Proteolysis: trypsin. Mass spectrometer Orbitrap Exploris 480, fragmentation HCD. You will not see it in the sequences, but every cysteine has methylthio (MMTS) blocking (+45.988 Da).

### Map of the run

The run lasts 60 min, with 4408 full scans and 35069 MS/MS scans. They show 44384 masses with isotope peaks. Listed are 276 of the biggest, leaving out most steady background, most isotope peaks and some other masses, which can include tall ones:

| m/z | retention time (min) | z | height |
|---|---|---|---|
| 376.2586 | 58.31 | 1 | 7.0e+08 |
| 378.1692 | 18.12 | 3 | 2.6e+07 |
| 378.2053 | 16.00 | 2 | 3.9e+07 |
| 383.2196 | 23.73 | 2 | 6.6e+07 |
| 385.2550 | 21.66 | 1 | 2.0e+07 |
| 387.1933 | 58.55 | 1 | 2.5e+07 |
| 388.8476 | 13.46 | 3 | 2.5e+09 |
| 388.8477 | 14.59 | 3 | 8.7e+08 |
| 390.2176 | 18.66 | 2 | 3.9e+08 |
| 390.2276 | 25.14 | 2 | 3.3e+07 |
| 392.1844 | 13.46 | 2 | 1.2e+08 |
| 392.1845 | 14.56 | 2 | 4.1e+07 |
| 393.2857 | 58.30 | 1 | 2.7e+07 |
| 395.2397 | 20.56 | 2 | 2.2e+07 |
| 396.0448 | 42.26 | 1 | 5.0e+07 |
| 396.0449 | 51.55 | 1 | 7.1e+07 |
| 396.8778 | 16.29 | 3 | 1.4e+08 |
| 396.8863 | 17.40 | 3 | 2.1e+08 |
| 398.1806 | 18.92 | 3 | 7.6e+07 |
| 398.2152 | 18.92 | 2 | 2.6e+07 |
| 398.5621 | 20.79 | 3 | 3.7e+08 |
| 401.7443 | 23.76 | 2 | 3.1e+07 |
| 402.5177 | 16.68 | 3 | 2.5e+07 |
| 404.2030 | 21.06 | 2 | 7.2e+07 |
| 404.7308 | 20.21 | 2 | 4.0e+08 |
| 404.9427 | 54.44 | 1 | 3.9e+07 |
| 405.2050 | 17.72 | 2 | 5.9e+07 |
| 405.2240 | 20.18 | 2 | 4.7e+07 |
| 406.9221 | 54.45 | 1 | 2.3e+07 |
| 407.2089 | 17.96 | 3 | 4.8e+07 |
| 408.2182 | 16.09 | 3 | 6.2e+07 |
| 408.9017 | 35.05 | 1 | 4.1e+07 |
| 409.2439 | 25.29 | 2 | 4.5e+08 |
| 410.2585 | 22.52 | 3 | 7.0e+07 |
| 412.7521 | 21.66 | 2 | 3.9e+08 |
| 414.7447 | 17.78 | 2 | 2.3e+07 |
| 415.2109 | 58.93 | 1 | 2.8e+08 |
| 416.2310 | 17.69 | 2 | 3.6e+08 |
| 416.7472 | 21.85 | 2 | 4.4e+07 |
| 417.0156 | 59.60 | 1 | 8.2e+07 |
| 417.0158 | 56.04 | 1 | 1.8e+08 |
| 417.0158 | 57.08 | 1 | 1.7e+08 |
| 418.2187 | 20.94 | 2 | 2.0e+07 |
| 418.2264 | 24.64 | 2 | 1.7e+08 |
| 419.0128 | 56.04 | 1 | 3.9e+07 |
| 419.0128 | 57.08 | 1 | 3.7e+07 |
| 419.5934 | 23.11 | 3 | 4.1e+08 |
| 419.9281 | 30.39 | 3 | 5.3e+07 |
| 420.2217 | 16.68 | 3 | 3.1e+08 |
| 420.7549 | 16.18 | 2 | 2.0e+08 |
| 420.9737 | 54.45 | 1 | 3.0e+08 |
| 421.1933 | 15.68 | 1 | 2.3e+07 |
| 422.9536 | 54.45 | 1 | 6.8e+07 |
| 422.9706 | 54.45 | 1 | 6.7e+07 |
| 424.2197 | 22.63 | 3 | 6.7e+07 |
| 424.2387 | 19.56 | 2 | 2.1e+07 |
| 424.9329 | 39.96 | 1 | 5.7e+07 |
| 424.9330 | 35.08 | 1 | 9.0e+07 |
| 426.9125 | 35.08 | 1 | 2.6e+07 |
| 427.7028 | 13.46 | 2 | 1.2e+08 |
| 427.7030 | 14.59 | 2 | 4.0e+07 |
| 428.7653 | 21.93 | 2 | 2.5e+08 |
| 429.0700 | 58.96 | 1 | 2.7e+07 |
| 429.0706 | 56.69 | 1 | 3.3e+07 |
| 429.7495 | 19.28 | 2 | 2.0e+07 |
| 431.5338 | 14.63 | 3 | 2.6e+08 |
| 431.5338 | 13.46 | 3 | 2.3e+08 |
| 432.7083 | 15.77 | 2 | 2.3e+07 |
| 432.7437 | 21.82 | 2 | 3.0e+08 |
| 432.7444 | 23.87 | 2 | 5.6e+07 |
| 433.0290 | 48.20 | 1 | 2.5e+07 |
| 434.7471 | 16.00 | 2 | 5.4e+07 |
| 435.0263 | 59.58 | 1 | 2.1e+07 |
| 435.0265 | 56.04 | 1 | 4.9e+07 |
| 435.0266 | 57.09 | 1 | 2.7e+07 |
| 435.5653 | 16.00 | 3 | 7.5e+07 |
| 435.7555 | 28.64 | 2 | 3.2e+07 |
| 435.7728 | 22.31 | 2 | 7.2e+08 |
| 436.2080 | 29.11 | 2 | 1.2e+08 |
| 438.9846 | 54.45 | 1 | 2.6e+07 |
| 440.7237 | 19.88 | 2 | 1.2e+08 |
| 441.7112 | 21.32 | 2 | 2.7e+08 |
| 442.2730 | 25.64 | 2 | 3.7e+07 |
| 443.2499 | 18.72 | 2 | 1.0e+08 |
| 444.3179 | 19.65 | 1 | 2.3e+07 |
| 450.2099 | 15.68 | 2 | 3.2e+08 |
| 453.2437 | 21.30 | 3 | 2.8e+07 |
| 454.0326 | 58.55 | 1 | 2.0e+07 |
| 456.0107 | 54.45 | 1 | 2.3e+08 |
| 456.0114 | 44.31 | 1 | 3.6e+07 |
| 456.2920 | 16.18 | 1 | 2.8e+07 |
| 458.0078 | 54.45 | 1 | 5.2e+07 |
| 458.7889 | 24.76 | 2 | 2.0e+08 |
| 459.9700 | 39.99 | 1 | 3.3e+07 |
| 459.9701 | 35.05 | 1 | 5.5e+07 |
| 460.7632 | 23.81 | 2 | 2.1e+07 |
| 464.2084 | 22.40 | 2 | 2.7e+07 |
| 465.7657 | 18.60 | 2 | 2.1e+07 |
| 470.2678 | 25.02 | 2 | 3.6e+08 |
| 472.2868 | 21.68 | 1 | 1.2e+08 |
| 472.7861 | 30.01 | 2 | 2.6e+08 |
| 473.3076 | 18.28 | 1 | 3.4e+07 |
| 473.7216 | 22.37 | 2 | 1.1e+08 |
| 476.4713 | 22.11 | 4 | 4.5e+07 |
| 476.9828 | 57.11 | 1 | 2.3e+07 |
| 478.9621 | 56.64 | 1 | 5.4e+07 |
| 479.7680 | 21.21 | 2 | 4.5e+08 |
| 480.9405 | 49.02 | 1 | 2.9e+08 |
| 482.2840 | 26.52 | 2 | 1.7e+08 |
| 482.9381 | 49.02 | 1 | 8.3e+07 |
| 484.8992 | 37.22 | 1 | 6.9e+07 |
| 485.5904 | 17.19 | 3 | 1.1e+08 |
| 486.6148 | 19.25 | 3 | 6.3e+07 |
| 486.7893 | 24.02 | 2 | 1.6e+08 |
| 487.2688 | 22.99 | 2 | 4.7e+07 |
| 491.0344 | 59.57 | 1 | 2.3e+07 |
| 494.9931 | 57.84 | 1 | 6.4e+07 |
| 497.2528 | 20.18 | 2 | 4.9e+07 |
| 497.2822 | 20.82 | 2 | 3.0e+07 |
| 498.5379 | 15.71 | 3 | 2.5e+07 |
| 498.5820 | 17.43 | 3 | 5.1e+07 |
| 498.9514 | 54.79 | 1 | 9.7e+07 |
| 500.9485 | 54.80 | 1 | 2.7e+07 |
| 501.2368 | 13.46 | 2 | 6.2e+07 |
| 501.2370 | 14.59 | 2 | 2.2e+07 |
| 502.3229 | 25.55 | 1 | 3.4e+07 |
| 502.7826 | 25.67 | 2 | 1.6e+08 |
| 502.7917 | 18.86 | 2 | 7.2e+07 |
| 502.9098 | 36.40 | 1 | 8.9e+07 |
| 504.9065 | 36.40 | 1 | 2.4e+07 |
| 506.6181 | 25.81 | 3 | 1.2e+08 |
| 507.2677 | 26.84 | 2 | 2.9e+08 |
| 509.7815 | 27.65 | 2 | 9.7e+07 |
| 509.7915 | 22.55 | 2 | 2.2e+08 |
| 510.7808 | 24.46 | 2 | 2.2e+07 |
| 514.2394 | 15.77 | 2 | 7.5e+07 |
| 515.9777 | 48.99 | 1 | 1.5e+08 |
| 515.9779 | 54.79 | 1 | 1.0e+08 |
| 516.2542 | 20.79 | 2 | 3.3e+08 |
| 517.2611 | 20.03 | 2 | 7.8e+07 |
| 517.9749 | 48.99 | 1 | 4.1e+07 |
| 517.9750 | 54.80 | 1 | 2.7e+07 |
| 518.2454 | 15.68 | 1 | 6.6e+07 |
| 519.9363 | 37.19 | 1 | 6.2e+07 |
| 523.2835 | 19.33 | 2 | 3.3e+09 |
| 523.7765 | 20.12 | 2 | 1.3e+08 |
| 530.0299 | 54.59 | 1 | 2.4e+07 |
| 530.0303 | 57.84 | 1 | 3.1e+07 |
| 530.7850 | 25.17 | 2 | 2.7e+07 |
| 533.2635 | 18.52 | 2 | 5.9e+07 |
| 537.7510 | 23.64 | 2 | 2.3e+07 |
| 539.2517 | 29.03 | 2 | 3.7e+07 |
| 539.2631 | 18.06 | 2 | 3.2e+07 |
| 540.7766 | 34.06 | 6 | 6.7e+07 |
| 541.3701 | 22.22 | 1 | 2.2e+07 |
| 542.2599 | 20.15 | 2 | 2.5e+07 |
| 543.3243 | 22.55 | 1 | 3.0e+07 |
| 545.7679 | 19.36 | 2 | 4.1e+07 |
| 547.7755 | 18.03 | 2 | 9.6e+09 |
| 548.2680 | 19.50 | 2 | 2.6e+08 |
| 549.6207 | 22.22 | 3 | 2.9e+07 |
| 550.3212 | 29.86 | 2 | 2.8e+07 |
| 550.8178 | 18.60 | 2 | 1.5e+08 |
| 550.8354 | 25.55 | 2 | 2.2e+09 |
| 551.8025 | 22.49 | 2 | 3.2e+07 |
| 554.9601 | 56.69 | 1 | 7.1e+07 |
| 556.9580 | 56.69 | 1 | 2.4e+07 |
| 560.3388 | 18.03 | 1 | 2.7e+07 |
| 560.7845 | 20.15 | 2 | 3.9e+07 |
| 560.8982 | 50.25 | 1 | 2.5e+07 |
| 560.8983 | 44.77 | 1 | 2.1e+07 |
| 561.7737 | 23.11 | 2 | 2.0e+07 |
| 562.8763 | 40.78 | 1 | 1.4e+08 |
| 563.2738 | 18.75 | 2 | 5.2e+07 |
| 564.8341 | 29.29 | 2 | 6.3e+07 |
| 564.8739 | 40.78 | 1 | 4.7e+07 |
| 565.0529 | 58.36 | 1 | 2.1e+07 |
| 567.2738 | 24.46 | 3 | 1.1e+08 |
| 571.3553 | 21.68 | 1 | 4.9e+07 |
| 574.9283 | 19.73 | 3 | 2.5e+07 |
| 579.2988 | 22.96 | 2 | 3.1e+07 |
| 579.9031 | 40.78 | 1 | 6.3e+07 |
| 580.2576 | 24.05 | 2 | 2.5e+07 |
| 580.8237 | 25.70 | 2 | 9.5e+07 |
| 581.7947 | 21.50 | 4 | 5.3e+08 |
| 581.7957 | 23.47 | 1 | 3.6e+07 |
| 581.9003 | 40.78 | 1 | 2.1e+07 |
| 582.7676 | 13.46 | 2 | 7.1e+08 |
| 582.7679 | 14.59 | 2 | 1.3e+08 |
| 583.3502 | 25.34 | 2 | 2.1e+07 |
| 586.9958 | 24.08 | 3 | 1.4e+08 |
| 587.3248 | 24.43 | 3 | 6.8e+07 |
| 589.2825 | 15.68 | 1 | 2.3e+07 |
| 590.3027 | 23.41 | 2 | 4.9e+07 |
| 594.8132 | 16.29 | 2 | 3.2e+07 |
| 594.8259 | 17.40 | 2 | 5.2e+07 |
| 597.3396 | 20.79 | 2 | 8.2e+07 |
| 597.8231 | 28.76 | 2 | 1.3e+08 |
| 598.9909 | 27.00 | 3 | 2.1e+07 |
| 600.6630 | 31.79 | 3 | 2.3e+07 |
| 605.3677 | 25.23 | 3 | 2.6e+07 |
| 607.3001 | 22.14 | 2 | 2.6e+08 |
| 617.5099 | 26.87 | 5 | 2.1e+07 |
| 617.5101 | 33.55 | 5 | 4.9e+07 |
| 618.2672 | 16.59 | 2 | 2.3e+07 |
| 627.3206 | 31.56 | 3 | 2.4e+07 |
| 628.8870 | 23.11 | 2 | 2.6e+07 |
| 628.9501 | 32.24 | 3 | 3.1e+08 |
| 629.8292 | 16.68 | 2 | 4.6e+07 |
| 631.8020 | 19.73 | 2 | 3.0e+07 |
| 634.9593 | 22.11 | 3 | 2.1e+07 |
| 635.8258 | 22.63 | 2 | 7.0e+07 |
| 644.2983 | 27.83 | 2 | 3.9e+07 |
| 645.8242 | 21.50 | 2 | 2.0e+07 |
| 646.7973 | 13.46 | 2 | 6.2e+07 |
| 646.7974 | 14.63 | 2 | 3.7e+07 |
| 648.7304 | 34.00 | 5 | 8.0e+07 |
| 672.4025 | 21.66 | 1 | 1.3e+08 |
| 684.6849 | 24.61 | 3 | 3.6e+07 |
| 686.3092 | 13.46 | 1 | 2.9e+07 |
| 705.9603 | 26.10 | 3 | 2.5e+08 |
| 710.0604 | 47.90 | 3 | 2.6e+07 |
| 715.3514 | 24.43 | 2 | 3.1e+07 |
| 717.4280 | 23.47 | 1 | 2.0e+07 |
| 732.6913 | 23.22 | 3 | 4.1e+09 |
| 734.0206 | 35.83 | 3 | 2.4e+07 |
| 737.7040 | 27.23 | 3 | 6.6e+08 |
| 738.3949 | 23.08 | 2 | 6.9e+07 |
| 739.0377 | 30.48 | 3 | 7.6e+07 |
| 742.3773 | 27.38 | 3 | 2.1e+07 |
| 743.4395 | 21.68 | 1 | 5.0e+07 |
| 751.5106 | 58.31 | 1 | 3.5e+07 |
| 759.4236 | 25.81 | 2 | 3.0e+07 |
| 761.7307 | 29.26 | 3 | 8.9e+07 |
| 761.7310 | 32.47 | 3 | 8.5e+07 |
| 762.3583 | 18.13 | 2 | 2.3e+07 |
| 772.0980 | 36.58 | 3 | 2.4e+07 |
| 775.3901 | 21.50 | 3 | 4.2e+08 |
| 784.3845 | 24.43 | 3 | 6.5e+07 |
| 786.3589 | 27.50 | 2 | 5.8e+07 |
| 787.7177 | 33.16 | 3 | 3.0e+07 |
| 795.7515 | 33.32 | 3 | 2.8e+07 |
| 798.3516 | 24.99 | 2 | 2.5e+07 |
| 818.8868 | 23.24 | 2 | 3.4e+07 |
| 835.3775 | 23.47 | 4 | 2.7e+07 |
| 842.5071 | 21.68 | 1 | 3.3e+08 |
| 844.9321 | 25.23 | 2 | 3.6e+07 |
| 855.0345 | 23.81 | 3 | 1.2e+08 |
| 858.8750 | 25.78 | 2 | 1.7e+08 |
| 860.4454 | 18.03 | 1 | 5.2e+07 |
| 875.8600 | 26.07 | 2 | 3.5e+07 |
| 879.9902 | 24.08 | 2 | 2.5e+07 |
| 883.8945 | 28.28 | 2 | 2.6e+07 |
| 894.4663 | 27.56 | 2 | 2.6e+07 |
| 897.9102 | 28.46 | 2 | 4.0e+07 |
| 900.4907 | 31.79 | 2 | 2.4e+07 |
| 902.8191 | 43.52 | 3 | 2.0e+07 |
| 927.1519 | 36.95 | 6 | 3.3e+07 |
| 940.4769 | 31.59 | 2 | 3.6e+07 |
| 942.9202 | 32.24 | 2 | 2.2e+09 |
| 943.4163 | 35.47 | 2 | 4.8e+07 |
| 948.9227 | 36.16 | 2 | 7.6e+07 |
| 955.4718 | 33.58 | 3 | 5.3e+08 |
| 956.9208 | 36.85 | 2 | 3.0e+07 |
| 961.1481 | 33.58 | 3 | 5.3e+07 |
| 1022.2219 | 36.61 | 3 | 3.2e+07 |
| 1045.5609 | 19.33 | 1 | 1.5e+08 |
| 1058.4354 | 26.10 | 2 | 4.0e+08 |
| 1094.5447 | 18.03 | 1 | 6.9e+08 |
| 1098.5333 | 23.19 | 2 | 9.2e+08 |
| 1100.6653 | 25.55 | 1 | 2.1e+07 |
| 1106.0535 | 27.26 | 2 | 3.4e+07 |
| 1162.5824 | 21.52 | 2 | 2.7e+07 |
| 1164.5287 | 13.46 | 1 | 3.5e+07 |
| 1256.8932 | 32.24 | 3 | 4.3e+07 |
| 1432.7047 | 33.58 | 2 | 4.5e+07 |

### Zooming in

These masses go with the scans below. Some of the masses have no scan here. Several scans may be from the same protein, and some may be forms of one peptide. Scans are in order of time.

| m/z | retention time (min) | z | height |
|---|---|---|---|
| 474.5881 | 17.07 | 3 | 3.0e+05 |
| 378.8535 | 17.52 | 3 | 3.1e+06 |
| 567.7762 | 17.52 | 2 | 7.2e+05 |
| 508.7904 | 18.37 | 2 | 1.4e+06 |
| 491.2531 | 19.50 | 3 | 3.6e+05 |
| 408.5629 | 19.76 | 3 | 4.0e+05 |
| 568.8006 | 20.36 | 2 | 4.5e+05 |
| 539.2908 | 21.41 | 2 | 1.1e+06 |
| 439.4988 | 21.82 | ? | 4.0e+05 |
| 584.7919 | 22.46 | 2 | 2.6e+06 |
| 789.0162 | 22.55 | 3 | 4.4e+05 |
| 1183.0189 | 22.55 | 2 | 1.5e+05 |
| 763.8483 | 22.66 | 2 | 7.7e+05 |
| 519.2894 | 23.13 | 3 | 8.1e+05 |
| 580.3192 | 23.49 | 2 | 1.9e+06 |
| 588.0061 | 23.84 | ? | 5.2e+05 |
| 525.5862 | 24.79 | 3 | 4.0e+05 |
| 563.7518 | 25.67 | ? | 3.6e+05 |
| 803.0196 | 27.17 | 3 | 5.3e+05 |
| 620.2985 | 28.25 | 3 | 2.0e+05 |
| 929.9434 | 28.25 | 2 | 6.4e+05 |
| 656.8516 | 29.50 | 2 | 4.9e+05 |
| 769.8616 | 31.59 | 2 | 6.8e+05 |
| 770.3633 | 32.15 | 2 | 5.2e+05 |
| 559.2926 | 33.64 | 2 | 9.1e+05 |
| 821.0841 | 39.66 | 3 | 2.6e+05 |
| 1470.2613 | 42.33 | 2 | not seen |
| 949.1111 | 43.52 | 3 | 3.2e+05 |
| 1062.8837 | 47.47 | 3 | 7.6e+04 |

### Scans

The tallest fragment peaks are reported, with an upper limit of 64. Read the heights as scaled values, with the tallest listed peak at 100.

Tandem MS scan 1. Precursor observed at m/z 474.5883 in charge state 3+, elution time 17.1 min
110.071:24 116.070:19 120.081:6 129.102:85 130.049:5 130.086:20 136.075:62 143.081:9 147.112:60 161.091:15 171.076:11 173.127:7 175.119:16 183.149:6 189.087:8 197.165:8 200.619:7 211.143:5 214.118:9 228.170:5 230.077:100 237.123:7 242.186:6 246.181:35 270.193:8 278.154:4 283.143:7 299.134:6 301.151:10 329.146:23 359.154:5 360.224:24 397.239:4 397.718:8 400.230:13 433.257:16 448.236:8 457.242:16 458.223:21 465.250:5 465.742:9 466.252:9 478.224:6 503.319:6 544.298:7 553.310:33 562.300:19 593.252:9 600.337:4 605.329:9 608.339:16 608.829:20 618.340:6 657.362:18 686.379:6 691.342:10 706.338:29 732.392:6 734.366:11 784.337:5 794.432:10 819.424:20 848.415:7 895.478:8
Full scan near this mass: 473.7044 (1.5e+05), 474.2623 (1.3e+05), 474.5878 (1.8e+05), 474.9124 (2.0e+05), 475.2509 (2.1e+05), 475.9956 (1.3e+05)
Candidate peptides:
1) STQPLTHGTVPQR (0.99)
Peak assignments: 110.071 -> Imm-H, 161.091 -> a_2, 171.076 -> b_2-18, 175.119 -> y_1, 189.087 -> b_2, 200.619 -> y_3^2, 299.134 -> b_3-18, 397.718 -> y_7^2, 400.230 -> y_3, 448.236 -> y_8^2, 544.298 -> y_10-18^2, 553.310 -> y_10^2, 600.337 -> y_5, 608.339 -> y_11-18^2, 608.829 -> y_11-17^2, 657.362 -> y_6, 794.432 -> y_7, 895.478 -> y_8
Probably mixed in: RLYEENDDLKK, 3+, precursor 474.91. Ions: 147.112 -> y_1, 270.193 -> b_2, 433.257 -> b_3, 503.319 -> y_4, 562.300 -> b_4, 691.342 -> b_5, 732.392 -> y_6

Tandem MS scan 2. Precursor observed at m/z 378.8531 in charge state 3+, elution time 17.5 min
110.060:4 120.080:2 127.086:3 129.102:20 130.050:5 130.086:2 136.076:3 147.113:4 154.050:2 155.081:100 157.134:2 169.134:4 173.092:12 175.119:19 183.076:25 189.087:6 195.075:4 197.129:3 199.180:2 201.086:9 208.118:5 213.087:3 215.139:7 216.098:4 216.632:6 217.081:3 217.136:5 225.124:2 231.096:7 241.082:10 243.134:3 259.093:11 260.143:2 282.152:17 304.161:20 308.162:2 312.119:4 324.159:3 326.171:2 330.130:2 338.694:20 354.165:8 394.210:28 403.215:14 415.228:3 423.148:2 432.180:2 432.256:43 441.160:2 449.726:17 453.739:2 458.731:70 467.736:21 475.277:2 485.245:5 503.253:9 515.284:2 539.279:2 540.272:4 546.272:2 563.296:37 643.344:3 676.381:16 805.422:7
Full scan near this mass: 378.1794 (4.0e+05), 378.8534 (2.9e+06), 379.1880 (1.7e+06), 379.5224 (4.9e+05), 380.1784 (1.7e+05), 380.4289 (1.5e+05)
Candidate peptides:
1) EAEELMKER (0.99)
Peak assignments: 173.092 -> a_2, 175.119 -> y_1, 183.076 -> b_2-18, 201.086 -> b_2, 208.118 -> y_3-17^2, 215.139 -> int. EL-28, 216.632 -> y_3^2, 225.124 -> int. EL-18, 231.096 -> int. EE-28, 241.082 -> int. EE-18, 243.134 -> int. EL, 259.093 -> int. EE, 260.143 -> int. MK, 282.152 -> y_4^2, 304.161 -> y_2, 312.119 -> b_3-18, 330.130 -> b_3, 338.694 -> y_5^2, 394.210 -> y_6-18^2, 403.215 -> y_6^2, 415.228 -> y_3-17, 432.256 -> y_3, 441.160 -> b_4-18, 458.731 -> y_7-18^2, 467.736 -> y_7^2, 503.253 -> y_8^2, 546.272 -> y_4-17, 563.296 -> y_4, 676.381 -> y_5, 805.422 -> y_6

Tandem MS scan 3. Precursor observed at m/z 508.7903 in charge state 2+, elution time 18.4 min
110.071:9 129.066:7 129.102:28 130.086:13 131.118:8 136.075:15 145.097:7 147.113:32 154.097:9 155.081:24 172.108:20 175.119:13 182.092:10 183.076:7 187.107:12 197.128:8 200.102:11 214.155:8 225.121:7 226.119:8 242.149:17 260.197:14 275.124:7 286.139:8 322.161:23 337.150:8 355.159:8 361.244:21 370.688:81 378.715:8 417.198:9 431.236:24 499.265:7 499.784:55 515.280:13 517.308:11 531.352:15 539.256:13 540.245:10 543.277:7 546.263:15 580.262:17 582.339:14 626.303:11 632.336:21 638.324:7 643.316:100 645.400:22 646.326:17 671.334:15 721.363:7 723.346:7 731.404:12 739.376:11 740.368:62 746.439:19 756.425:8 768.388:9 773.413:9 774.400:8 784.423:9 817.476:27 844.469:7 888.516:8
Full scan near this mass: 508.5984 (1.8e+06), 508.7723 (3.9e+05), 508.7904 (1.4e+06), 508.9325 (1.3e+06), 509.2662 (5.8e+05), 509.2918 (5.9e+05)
Candidate peptides:
1) QAATNAVTLK (0.99)
Peak assignments: 129.102 -> y_1-18, 130.086 -> y_1-17, 147.113 -> y_1, 172.108 -> a_2, 182.092 -> b_2-18, 183.076 -> b_2-17, 200.102 -> b_2, 260.197 -> y_2, 355.159 -> b_4-17, 361.244 -> y_3, 499.784 -> precursor-18^2, 531.352 -> y_5, 539.256 -> b_6-18, 540.245 -> b_6-17, 638.324 -> b_7-18, 739.376 -> b_8-18, 746.439 -> y_7, 817.476 -> y_8, 888.516 -> y_9

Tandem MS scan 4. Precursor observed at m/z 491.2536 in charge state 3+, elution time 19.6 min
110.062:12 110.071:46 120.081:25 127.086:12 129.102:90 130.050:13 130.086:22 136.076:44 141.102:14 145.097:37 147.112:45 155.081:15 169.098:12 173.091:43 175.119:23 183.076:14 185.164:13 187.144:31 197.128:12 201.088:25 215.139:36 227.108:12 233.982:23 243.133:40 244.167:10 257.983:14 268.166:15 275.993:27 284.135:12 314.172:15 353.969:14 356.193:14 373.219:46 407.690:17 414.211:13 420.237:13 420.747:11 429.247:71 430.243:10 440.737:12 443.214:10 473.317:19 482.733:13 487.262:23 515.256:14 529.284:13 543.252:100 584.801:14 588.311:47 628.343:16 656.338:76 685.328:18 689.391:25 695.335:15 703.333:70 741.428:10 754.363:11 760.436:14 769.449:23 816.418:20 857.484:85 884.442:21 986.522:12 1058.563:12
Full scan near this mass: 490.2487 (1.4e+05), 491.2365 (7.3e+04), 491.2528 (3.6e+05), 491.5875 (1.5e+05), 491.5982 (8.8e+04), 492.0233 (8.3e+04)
Candidate peptides:
1) REQELIDTNPTR (0.99)
Peak assignments: 175.119 -> y_1, 356.193 -> y_3-17, 373.219 -> y_3, 414.211 -> b_3, 487.262 -> y_4, 515.256 -> a_4, 543.252 -> b_4, 584.801 -> y_10-18^2, 588.311 -> y_5, 628.343 -> a_5, 656.338 -> b_5, 685.328 -> y_6-18, 703.333 -> y_6, 816.418 -> y_7, 884.442 -> b_7, 1058.563 -> y_9

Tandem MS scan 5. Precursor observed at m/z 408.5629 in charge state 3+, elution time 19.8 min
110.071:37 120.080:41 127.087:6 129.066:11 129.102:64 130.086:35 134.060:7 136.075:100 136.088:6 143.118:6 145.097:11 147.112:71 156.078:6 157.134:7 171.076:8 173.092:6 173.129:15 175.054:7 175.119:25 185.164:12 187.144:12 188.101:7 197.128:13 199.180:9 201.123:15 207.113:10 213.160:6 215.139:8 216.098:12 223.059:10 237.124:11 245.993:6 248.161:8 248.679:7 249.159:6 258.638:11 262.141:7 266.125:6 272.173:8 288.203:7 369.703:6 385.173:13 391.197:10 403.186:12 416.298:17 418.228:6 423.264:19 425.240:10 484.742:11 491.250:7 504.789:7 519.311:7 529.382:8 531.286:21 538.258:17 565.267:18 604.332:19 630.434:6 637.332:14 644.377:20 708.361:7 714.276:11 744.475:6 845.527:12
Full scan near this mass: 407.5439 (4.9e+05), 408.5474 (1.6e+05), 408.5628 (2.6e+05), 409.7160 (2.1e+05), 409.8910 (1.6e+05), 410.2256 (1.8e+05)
Candidate peptides:
1) NTYTNTLLRK (0.99)
Peak assignments: 129.102 -> y_1-18, 130.086 -> y_1-17, 136.075 -> Imm-Y, 147.112 -> y_1, 188.101 -> a_2, 216.098 -> b_2, 416.298 -> y_3, 423.264 -> y_7^2, 504.789 -> y_8^2, 529.382 -> y_4, 630.434 -> y_5, 744.475 -> y_6, 845.527 -> y_7

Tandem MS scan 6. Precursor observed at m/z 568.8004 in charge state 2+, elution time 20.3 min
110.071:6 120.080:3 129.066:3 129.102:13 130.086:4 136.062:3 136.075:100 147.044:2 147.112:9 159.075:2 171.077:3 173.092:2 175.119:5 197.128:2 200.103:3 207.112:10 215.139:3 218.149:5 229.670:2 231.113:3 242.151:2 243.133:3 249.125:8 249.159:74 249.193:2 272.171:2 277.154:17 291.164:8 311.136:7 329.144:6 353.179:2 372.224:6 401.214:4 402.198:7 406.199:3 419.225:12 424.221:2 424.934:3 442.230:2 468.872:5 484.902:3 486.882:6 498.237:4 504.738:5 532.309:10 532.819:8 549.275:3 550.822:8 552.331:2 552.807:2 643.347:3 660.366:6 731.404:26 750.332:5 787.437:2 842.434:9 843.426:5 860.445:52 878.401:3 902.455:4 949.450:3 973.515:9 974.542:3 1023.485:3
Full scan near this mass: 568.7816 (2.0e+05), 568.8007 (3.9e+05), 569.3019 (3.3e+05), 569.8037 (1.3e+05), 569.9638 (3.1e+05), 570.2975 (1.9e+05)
Candidate peptides:
1) YLEAQIQGSK (0.99)
Peak assignments: 129.102 -> y_1-18, 130.086 -> y_1-17, 136.075 -> Imm-Y, 147.112 -> y_1, 200.103 -> int. AQ, 215.139 -> int. LE-28, 242.151 -> int. QI, 243.133 -> int. LE, 249.159 -> a_2, 277.154 -> b_2, 291.164 -> y_3, 311.136 -> int. EAQ-18, 329.144 -> int. EAQ, 401.214 -> y_4-18, 402.198 -> y_4-17, 406.199 -> b_3, 419.225 -> y_4, 442.230 -> int. LEAQ, 532.309 -> y_5, 643.347 -> y_6-17, 660.366 -> y_6, 731.404 -> y_7, 842.434 -> y_8-18, 843.426 -> y_8-17, 860.445 -> y_8

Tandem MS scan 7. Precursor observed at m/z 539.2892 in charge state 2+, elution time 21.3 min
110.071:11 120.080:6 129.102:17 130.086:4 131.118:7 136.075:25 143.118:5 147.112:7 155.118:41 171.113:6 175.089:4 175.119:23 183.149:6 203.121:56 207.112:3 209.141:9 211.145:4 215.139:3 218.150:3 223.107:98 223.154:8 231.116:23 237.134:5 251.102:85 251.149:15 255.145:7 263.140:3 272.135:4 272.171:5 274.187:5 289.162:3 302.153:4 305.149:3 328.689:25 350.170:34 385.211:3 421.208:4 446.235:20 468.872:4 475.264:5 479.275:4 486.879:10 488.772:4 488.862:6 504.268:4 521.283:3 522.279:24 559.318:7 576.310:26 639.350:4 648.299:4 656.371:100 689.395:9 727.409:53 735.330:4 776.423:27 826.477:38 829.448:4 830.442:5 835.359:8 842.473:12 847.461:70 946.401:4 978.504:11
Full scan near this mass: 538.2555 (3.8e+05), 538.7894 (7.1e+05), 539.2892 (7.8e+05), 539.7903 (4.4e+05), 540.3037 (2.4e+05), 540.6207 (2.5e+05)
Candidate peptides:
1) VMASITNSVR (0.99)
Peak assignments: 175.119 -> y_1, 203.121 -> a_2, 231.116 -> b_2, 274.187 -> y_2, 302.153 -> b_3, 475.264 -> y_4, 576.310 -> y_5, 689.395 -> y_6, 776.423 -> y_7, 829.448 -> y_8-18, 830.442 -> y_8-17, 847.461 -> y_8, 978.504 -> y_9

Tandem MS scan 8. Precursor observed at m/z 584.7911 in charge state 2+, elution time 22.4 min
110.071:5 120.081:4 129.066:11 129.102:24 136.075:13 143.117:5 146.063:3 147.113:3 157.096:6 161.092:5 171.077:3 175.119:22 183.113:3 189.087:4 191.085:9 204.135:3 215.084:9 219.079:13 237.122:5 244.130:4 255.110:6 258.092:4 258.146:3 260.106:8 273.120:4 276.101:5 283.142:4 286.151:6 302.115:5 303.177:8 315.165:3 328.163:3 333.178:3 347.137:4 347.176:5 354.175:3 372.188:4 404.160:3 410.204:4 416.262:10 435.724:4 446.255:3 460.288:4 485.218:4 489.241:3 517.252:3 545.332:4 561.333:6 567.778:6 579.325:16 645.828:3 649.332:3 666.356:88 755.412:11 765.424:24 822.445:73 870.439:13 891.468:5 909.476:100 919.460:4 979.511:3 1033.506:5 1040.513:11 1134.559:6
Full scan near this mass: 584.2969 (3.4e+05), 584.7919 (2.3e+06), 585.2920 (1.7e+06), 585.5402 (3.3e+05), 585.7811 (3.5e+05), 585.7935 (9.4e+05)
Candidate peptides:
1) GAMSGVSYIQR (0.99)
Peak assignments: 129.066 -> b_2, 129.102 -> int. GV-28, 136.075 -> Imm-Y, 157.096 -> int. GV, 175.119 -> y_1, 191.085 -> int. MS-28, 219.079 -> int. MS, 244.130 -> int. SGV, 258.092 -> int. MSG-18, 260.106 -> b_3, 276.101 -> int. MSG, 286.151 -> y_2-17, 303.177 -> y_2, 347.137 -> b_4, 404.160 -> b_5, 416.262 -> y_3, 485.218 -> b_6-18, 579.325 -> y_4, 649.332 -> y_5-17, 666.356 -> y_5, 765.424 -> y_6, 822.445 -> y_7, 891.468 -> y_8-18, 909.476 -> y_8, 1040.513 -> y_9

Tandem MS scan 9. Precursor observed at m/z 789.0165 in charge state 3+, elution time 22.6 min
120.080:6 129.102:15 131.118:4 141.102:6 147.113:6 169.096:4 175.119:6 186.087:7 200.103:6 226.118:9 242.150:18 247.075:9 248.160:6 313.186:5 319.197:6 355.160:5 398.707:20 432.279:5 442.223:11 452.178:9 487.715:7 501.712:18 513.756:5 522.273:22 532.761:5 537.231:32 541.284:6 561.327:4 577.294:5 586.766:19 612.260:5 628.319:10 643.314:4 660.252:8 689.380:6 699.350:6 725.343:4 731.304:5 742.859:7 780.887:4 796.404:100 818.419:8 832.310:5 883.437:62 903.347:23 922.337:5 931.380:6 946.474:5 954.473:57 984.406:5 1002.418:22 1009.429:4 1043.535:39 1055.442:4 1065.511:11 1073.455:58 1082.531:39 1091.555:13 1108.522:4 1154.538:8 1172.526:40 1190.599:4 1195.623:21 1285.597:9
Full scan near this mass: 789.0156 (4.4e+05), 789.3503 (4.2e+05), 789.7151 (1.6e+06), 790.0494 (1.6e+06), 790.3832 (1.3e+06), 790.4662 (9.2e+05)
Candidate peptides:
1) MDAGGNNFDSGQQPQEQELATK (0.99)
Peak assignments: 120.080 -> Imm-F, 129.102 -> y_1-18, 147.113 -> y_1, 247.075 -> b_2, 248.160 -> y_2, 319.197 -> y_3, 432.279 -> y_4, 513.756 -> y_9-17^2, 522.273 -> y_9^2, 561.327 -> y_5, 577.294 -> y_10-18^2, 689.380 -> y_6, 818.419 -> y_7, 922.337 -> b_9, 946.474 -> y_8, 1043.535 -> y_9

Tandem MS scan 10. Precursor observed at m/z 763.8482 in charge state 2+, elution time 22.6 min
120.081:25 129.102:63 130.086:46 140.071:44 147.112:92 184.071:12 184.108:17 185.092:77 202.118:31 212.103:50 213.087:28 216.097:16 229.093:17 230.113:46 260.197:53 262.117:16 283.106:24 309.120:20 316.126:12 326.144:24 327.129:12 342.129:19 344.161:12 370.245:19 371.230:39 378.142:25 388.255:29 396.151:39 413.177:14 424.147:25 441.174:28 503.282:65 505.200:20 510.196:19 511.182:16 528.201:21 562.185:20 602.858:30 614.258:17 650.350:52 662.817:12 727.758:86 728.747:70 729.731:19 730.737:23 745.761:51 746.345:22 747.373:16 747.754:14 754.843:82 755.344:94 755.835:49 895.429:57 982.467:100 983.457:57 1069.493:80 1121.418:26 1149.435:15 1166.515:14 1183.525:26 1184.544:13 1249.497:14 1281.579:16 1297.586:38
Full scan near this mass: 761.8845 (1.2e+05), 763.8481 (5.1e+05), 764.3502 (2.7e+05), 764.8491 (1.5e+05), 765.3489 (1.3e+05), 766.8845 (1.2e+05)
Candidate peptides:
1) QTNNSSMNFDQIK (0.99)
Peak assignments: 120.081 -> Imm-F, 129.102 -> y_1-18, 130.086 -> y_1-17, 147.112 -> y_1, 202.118 -> a_2, 212.103 -> b_2-18, 213.087 -> b_2-17, 216.097 -> int. TN, 229.093 -> int. NN, 230.113 -> b_2, 260.197 -> y_2, 262.117 -> int. NF, 316.126 -> int. NNS, 326.144 -> b_3-18, 327.129 -> b_3-17, 344.161 -> b_3, 370.245 -> y_3-18, 371.230 -> y_3-17, 388.255 -> y_3, 441.174 -> b_4-17, 503.282 -> y_4, 505.200 -> int. NFDQ, 528.201 -> b_5-17, 614.258 -> b_6-18, 650.350 -> y_5, 747.373 -> y_6-17, 754.843 -> precursor-18^2, 755.344 -> precursor-17^2, 895.429 -> y_7, 982.467 -> y_8, 1069.493 -> y_9, 1121.418 -> b_10-18, 1166.515 -> y_10-17, 1183.525 -> y_10, 1249.497 -> b_11-18, 1297.586 -> y_11

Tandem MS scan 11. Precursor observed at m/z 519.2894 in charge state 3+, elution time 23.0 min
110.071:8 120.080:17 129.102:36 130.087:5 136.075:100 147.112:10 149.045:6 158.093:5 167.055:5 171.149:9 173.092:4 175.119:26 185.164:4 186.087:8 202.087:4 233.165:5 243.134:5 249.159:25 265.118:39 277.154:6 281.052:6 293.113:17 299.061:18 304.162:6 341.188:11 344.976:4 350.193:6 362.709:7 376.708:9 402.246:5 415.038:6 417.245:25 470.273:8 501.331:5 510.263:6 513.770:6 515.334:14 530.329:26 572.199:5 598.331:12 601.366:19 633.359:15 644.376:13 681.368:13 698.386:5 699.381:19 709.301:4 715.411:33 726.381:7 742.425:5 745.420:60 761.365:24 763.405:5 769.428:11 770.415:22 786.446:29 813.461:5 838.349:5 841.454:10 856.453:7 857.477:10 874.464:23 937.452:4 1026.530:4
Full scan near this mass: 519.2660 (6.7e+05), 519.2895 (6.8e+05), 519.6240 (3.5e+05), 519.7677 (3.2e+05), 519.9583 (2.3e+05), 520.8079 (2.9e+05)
Candidate peptides:
1) LRAEQTAANALLER (0.99)
Peak assignments: 158.093 -> y_1-17, 175.119 -> y_1, 304.162 -> y_2, 341.188 -> b_6-18^2, 350.193 -> b_6^2, 376.708 -> b_7-18^2, 417.245 -> y_3, 470.273 -> b_4, 513.770 -> b_10^2, 530.329 -> y_4, 598.331 -> b_5, 601.366 -> y_5, 681.368 -> b_6-18, 698.386 -> y_6-17, 699.381 -> b_6, 715.411 -> y_6, 742.425 -> a_7, 770.415 -> b_7, 786.446 -> y_7, 813.461 -> a_8, 841.454 -> b_8, 857.477 -> y_8, 1026.530 -> b_10
Probably mixed in: YETELNLR, 2+, precursor 519.27. Ions: 293.113 -> b_2, 402.246 -> y_3, 515.334 -> y_4, 644.376 -> y_5, 745.420 -> y_6, 874.464 -> y_7

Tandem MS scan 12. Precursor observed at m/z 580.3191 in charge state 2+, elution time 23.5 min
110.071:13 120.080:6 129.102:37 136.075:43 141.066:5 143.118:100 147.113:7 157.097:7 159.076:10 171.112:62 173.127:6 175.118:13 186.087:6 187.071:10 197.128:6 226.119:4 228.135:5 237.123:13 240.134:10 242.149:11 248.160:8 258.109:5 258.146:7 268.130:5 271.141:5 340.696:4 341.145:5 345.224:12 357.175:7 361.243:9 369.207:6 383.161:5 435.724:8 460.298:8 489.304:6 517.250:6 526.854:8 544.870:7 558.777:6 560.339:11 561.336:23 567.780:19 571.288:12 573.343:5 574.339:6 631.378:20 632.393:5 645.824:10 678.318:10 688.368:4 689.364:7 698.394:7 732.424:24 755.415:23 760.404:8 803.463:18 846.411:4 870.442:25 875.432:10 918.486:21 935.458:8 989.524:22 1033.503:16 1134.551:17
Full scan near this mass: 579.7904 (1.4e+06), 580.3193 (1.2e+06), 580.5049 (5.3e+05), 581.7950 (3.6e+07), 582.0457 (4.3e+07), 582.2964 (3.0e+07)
Candidate peptides:
1) GLADATAAQLTK (0.99)
Peak assignments: 129.102 -> y_1-18, 143.118 -> a_2, 147.113 -> y_1, 171.112 -> b_2, 242.149 -> b_3, 248.160 -> y_2, 258.109 -> int. ADA, 271.141 -> int. AAQ, 357.175 -> b_4, 361.243 -> y_3, 489.304 -> y_4, 560.339 -> y_5, 631.378 -> y_6, 732.424 -> y_7, 803.463 -> y_8, 918.486 -> y_9, 989.524 -> y_10

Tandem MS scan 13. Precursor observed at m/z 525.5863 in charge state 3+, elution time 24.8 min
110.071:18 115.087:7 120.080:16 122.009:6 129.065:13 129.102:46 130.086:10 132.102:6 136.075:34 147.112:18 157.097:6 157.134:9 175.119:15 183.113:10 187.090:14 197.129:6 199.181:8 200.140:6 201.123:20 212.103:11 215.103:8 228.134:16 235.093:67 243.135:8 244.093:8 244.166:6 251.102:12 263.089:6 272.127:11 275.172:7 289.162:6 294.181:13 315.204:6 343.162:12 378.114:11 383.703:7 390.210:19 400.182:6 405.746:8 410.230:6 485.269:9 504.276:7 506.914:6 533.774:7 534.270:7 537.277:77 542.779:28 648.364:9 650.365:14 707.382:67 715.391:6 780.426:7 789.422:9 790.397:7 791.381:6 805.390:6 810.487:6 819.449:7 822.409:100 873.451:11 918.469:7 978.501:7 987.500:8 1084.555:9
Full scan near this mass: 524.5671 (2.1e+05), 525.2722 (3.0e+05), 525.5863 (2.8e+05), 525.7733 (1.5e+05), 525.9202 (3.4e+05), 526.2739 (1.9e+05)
Candidate peptides:
1) CIDLPNGTGQHVFK (0.99)
Peak assignments: 110.071 -> Imm-H, 120.080 -> Imm-F, 122.009 -> a_1, 129.102 -> y_1-18, 130.086 -> y_1-17, 147.112 -> y_1, 197.129 -> y_3^2, 235.093 -> a_2, 263.089 -> b_2, 294.181 -> y_2, 378.114 -> b_3, 533.774 -> y_10-18^2, 534.270 -> y_10-17^2, 542.779 -> y_10^2, 715.391 -> y_6, 873.451 -> y_8, 987.500 -> y_9, 1084.555 -> y_10
Probably mixed in: AGVDGIFTNR, 2+, precursor 525.27. Ions: 129.065 -> b_2, 175.119 -> y_1, 228.134 -> b_3, 289.162 -> y_2, 343.162 -> b_4, 390.210 -> y_3, 400.182 -> b_5, 537.277 -> y_4, 650.365 -> y_5, 707.382 -> y_6, 822.409 -> y_7, 978.501 -> y_9

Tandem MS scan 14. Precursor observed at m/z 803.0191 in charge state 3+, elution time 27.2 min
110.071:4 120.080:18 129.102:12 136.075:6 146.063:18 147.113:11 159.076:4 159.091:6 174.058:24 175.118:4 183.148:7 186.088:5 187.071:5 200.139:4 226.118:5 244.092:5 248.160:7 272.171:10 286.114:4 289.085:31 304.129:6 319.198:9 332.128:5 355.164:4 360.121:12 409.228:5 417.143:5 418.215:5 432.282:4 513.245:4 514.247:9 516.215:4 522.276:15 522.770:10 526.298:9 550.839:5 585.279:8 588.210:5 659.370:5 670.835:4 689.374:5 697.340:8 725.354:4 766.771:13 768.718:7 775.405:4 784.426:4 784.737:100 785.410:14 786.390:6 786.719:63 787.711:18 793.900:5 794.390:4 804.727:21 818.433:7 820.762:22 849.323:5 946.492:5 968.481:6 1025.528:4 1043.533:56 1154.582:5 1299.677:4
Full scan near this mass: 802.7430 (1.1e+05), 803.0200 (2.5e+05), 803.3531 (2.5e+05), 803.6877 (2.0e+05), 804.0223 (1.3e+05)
Against scan 9, this peptide measures about 42.01 Da heavier. The peaks in common include scan 9's y_2, y_3, y_4, y_6, y_7, y_8, y_9 and y_9^2. Moved by the same mass: scan 9's b_2 to 289.085.
Candidate peptides:
1) [+42.0106]-MDAGGNNFDSGQQPQEQELATK (0.99)
Peak assignments: 120.080 -> Imm-F, 129.102 -> y_1-18, 146.063 -> a_1, 147.113 -> y_1, 174.058 -> b_1, 186.088 -> int. AGG, 244.092 -> int. DAG, 248.160 -> y_2, 286.114 -> int. GNN, 289.085 -> b_2, 319.198 -> y_3, 332.128 -> a_3, 355.164 -> int. PQE, 360.121 -> b_3, 417.143 -> b_4, 432.282 -> y_4, 522.276 -> y_9^2, 588.210 -> b_6, 689.374 -> y_6, 818.433 -> y_7, 849.323 -> b_8, 946.492 -> y_8, 1025.528 -> y_9-18, 1043.533 -> y_9, 1154.582 -> y_10-17, 1299.677 -> y_11

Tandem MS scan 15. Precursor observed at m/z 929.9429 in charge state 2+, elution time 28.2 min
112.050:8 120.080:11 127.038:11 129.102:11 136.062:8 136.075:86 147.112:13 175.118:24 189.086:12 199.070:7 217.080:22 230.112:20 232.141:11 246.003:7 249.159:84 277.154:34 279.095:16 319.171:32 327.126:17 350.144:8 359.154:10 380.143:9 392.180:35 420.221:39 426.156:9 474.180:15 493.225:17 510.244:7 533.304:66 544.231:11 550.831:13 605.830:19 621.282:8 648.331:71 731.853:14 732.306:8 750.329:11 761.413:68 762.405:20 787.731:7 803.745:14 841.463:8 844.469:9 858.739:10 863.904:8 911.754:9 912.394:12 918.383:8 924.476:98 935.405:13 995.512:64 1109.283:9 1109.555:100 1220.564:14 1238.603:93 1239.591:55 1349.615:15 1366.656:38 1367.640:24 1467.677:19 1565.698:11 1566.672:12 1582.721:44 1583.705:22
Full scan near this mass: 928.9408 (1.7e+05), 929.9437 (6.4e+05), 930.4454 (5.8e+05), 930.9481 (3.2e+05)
Candidate peptides:
1) LYDTQENAYLDLTSGR (0.99)
Peak assignments: 136.075 -> Imm-Y, 175.118 -> y_1, 189.086 -> int. TS, 199.070 -> int. DT-18, 217.080 -> int. DT, 230.112 -> int. TQ, 232.141 -> y_2, 249.159 -> a_2, 277.154 -> b_2, 279.095 -> int. YD, 319.171 -> y_3, 359.154 -> int. TQE, 380.143 -> int. YDT, 392.180 -> b_3, 420.221 -> y_4, 474.180 -> int. DTQE, 493.225 -> b_4, 533.304 -> y_5, 621.282 -> b_5, 648.331 -> y_6, 732.306 -> b_6-18, 750.329 -> b_6, 761.413 -> y_7, 918.383 -> b_8-17, 924.476 -> y_8, 935.405 -> b_8, 995.512 -> y_9, 1109.555 -> y_10, 1238.603 -> y_11, 1349.615 -> y_12-17, 1366.656 -> y_12, 1565.698 -> y_14-17, 1582.721 -> y_14

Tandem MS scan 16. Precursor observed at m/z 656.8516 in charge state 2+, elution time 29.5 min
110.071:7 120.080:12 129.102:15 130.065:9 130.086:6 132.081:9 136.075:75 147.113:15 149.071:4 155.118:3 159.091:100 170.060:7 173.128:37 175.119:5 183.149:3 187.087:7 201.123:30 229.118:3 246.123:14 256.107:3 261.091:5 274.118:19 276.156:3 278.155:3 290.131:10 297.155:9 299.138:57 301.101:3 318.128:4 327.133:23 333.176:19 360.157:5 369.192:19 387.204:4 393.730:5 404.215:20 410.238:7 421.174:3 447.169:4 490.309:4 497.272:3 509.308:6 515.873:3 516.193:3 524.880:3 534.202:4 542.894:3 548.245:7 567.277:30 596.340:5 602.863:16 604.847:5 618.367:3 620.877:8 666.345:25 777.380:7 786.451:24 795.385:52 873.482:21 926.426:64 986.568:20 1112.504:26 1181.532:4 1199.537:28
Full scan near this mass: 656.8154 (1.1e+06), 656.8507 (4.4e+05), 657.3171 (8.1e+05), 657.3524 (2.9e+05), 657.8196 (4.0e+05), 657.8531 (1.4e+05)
Candidate peptides:
1) YYLSPAQLVMK (0.99)
Peak assignments: 129.102 -> y_1-18, 130.086 -> y_1-17, 136.075 -> Imm-Y, 147.113 -> y_1, 278.155 -> y_2, 297.155 -> int. PAQ, 299.138 -> a_2, 327.133 -> b_2, 393.730 -> y_7^2, 410.238 -> int. PAQL, 490.309 -> y_4, 509.308 -> int. PAQLV, 618.367 -> y_5, 786.451 -> y_7, 873.482 -> y_8, 986.568 -> y_9
Probably mixed in: ISWMEVYAGEK, 2+, precursor 656.81. Ions: 201.123 -> b_2, 276.156 -> y_2, 333.176 -> y_3, 387.204 -> b_3, 404.215 -> y_4, 567.277 -> y_5, 666.345 -> y_6, 795.385 -> y_7, 926.426 -> y_8, 1112.504 -> y_9, 1199.537 -> y_10

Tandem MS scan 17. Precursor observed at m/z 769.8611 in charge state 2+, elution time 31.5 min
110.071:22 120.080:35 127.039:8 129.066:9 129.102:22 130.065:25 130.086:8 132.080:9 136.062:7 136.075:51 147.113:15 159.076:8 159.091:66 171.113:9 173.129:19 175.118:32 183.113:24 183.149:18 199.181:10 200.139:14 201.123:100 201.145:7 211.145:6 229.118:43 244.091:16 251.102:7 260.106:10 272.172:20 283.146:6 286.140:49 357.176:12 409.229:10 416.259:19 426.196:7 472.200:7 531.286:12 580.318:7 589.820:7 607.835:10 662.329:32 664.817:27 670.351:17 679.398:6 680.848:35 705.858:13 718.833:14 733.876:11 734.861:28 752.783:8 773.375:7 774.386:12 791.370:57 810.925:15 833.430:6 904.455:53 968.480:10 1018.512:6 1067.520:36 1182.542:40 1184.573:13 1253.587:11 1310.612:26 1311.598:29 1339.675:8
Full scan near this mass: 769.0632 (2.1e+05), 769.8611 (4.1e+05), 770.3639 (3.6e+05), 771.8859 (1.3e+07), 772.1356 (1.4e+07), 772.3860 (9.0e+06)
Candidate peptides:
1) DLGADYLEMDLQR (0.99)
Peak assignments: 129.066 -> int. GA, 136.075 -> Imm-Y, 171.113 -> int. LG, 175.118 -> y_1, 201.123 -> a_2, 229.118 -> b_2, 244.091 -> int. GAD, 286.140 -> b_3, 357.176 -> b_4, 416.259 -> y_3, 472.200 -> b_5, 531.286 -> y_4, 662.329 -> y_5, 791.370 -> y_6, 904.455 -> y_7, 1067.520 -> y_8, 1182.542 -> y_9, 1253.587 -> y_10, 1310.612 -> y_11

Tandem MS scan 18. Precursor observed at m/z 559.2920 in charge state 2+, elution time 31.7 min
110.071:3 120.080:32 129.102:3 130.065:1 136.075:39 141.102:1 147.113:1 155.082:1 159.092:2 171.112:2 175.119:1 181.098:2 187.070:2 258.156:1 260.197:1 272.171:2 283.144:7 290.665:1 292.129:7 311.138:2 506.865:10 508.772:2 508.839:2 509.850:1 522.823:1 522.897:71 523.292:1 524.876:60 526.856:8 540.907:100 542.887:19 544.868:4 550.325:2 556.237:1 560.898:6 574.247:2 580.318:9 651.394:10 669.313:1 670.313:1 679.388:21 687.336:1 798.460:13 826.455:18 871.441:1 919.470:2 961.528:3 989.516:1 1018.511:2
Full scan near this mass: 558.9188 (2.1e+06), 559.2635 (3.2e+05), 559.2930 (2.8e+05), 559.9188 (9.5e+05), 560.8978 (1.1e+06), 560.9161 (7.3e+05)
Candidate peptides:
1) QYFTRM[+15.9949]KK (0.95)
Peak assignments: 120.080 -> Imm-F, 129.102 -> y_1-18, 136.075 -> Imm-Y, 147.113 -> y_1, 292.129 -> b_2, 679.388 -> y_5, 826.455 -> y_6, 989.516 -> y_7

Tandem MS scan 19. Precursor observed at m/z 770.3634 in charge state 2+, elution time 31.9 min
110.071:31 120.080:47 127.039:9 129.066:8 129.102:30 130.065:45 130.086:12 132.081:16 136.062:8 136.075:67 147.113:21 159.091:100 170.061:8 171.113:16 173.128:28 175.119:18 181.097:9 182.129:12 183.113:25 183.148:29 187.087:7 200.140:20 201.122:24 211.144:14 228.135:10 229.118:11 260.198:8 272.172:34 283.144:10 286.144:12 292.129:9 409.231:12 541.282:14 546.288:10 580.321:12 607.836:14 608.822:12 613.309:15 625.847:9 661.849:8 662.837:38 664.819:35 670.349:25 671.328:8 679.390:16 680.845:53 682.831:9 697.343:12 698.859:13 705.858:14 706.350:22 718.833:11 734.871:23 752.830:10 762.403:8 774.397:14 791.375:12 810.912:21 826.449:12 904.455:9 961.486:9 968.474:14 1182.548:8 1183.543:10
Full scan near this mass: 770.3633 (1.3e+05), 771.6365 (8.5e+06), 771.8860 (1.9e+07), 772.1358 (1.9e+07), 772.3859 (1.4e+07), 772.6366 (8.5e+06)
Candidate peptides:
1) DLGADYLEMDLQR as its M+1 isotope (0.75)
2) something else (0.25)
Peak assignments: 136.075 -> Imm-Y, 175.119 -> y_1, 201.122 -> a_2, 229.118 -> b_2, 286.144 -> b_3, 791.375 -> y_6, 904.455 -> y_7, 1182.548 -> y_9, 1183.543 -> y_9 13C

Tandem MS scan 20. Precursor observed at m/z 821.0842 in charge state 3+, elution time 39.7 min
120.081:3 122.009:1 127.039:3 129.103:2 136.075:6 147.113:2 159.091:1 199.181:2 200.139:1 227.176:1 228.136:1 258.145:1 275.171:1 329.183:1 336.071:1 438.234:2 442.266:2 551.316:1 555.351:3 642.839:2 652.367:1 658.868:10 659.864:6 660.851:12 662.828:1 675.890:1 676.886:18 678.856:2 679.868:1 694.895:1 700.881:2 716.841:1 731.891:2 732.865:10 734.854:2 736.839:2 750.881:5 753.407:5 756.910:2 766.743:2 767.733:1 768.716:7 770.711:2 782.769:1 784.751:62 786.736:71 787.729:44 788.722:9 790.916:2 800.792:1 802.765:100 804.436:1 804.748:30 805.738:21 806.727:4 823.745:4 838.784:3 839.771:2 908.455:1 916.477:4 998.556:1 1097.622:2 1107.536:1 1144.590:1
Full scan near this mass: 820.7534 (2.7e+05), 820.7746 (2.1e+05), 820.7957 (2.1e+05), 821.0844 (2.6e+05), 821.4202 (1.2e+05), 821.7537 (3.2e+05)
Candidate peptides:
1) ILTNILQSDVCADLYTTLYQK (0.90)
Peak assignments: 129.103 -> y_1-18, 136.075 -> Imm-Y, 147.113 -> y_1, 199.181 -> a_2, 227.176 -> b_2, 258.145 -> y_2-17, 275.171 -> y_2, 438.234 -> y_3, 442.266 -> b_4, 551.316 -> y_4, 555.351 -> b_5, 652.367 -> y_5, 753.407 -> y_6, 916.477 -> y_7, 998.556 -> b_9, 1097.622 -> b_10, 1144.590 -> y_9

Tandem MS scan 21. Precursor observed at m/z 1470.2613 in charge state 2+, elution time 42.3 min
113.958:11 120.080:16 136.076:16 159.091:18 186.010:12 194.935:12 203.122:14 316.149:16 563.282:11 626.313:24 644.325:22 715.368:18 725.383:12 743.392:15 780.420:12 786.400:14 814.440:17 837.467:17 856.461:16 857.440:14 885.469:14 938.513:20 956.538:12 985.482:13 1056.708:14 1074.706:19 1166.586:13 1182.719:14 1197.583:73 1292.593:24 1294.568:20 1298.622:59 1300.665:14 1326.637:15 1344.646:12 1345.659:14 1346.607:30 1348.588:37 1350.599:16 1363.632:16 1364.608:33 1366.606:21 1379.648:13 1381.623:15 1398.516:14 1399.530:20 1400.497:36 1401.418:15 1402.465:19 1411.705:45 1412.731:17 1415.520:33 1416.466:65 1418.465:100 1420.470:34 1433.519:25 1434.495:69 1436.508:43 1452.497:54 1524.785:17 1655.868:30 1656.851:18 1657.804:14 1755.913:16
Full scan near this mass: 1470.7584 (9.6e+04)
Candidate peptides:
1) VTDVASAVAAADLVMILTPDEFQSALYK as its M+1 isotope (0.90)
Peak assignments: 120.080 -> Imm-F, 136.076 -> Imm-Y, 316.149 -> b_3, 626.313 -> b_7-18, 644.325 -> b_7, 725.383 -> b_8-18, 743.392 -> b_8, 814.440 -> b_9, 856.461 -> y_7, 885.469 -> b_10, 938.513 -> b_11-18, 985.482 -> y_8, 1166.586 -> b_13-18, 1197.583 -> y_10, 1298.622 -> y_11, 1411.705 -> y_12, 1524.785 -> y_13, 1655.868 -> y_14

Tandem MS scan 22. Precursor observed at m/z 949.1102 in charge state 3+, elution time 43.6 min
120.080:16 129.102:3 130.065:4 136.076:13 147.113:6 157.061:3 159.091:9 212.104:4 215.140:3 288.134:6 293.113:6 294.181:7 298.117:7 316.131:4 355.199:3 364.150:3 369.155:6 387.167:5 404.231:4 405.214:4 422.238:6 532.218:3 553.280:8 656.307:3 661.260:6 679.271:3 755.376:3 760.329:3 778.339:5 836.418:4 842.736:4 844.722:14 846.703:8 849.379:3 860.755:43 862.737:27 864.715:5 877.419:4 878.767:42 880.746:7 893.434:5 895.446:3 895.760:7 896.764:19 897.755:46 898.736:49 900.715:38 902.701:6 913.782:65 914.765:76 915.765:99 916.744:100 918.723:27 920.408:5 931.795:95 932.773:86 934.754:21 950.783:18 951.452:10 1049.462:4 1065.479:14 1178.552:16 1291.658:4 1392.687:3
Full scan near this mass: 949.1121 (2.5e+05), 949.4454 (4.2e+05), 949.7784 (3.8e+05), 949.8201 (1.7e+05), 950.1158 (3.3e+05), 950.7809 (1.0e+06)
Candidate peptides:
1) EWAYEVAAEEFGATLLDGGPWMQFK (0.99)
Peak assignments: 120.080 -> Imm-F, 129.102 -> y_1-18, 136.076 -> Imm-Y, 147.113 -> y_1, 159.091 -> Imm-W, 288.134 -> a_2, 294.181 -> y_2, 298.117 -> b_2-18, 316.131 -> b_2, 369.155 -> b_3-18, 387.167 -> b_3, 404.231 -> y_3-18, 405.214 -> y_3-17, 422.238 -> y_3, 532.218 -> b_4-18, 553.280 -> y_4, 661.260 -> b_5-18, 679.271 -> b_5, 760.329 -> b_6-18, 778.339 -> b_6, 836.418 -> y_6, 849.379 -> b_7, 893.434 -> y_7, 920.408 -> b_8, 1049.462 -> b_9, 1065.479 -> y_9, 1178.552 -> y_10, 1291.658 -> y_11, 1392.687 -> y_12

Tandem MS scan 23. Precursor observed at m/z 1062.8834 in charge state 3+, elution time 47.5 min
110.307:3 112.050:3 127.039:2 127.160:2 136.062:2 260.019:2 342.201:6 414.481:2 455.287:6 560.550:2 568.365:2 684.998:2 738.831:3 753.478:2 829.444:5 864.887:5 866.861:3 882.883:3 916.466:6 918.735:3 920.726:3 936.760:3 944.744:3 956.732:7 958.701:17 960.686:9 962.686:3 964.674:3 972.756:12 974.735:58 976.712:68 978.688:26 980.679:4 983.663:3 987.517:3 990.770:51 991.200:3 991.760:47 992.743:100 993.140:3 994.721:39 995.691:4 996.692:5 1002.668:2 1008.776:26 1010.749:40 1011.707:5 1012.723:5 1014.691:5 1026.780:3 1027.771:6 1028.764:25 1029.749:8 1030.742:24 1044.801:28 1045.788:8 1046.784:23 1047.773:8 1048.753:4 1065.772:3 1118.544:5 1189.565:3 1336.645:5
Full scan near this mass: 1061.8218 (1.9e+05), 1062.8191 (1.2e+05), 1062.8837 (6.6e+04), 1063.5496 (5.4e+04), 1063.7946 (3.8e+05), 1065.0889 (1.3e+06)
Candidate peptides:
1) IDLIIDTDPGADDVVALLFAMASPDELSIR as its M+1 isotope (0.85)
2) something else (0.15)
Peak assignments: 342.201 -> b_3, 455.287 -> b_4, 568.365 -> b_5, 829.444 -> y_7, 916.466 -> y_8, 987.517 -> y_9, 1118.544 -> y_10, 1189.565 -> y_11, 1336.645 -> y_12

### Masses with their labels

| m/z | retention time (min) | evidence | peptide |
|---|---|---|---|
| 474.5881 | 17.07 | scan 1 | STQPLTHGTVPQR |
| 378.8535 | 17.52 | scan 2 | EAEELMKER |
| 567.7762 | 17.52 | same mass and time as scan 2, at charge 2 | EAEELMKER |
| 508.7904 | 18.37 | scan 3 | QAATNAVTLK |
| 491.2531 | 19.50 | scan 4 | REQELIDTNPTR |
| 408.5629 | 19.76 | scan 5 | NTYTNTLLRK |
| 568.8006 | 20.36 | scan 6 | YLEAQIQGSK |
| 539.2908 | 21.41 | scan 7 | VMASITNSVR |
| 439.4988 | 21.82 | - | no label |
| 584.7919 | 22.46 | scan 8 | GAMSGVSYIQR |
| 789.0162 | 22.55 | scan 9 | MDAGGNNFDSGQQPQEQELATK |
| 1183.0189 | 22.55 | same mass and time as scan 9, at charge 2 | MDAGGNNFDSGQQPQEQELATK |
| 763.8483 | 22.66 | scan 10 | QTNNSSMNFDQIK |
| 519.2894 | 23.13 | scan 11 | LRAEQTAANALLER |
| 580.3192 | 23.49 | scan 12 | GLADATAAQLTK |
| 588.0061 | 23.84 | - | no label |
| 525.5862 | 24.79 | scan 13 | CIDLPNGTGQHVFK |
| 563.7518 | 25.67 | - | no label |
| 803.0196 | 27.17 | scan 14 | [+42.0106]-MDAGGNNFDSGQQPQEQELATK |
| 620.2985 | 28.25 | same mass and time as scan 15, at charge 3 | LYDTQENAYLDLTSGR |
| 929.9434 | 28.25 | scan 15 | LYDTQENAYLDLTSGR |
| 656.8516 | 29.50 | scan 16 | YYLSPAQLVMK |
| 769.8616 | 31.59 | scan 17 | DLGADYLEMDLQR |
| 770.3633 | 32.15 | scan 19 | DLGADYLEMDLQR as its M+1 isotope (uncertain) |
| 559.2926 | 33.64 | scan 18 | QYFTRM[+15.9949]KK |
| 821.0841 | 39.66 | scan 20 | ILTNILQSDVCADLYTTLYQK |
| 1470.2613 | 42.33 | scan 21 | VTDVASAVAAADLVMILTPDEFQSALYK as its M+1 isotope |
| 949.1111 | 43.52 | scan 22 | EWAYEVAAEEFGATLLDGGPWMQFK |
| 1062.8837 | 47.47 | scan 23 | IDLIIDTDPGADDVVALLFAMASPDELSIR as its M+1 isotope |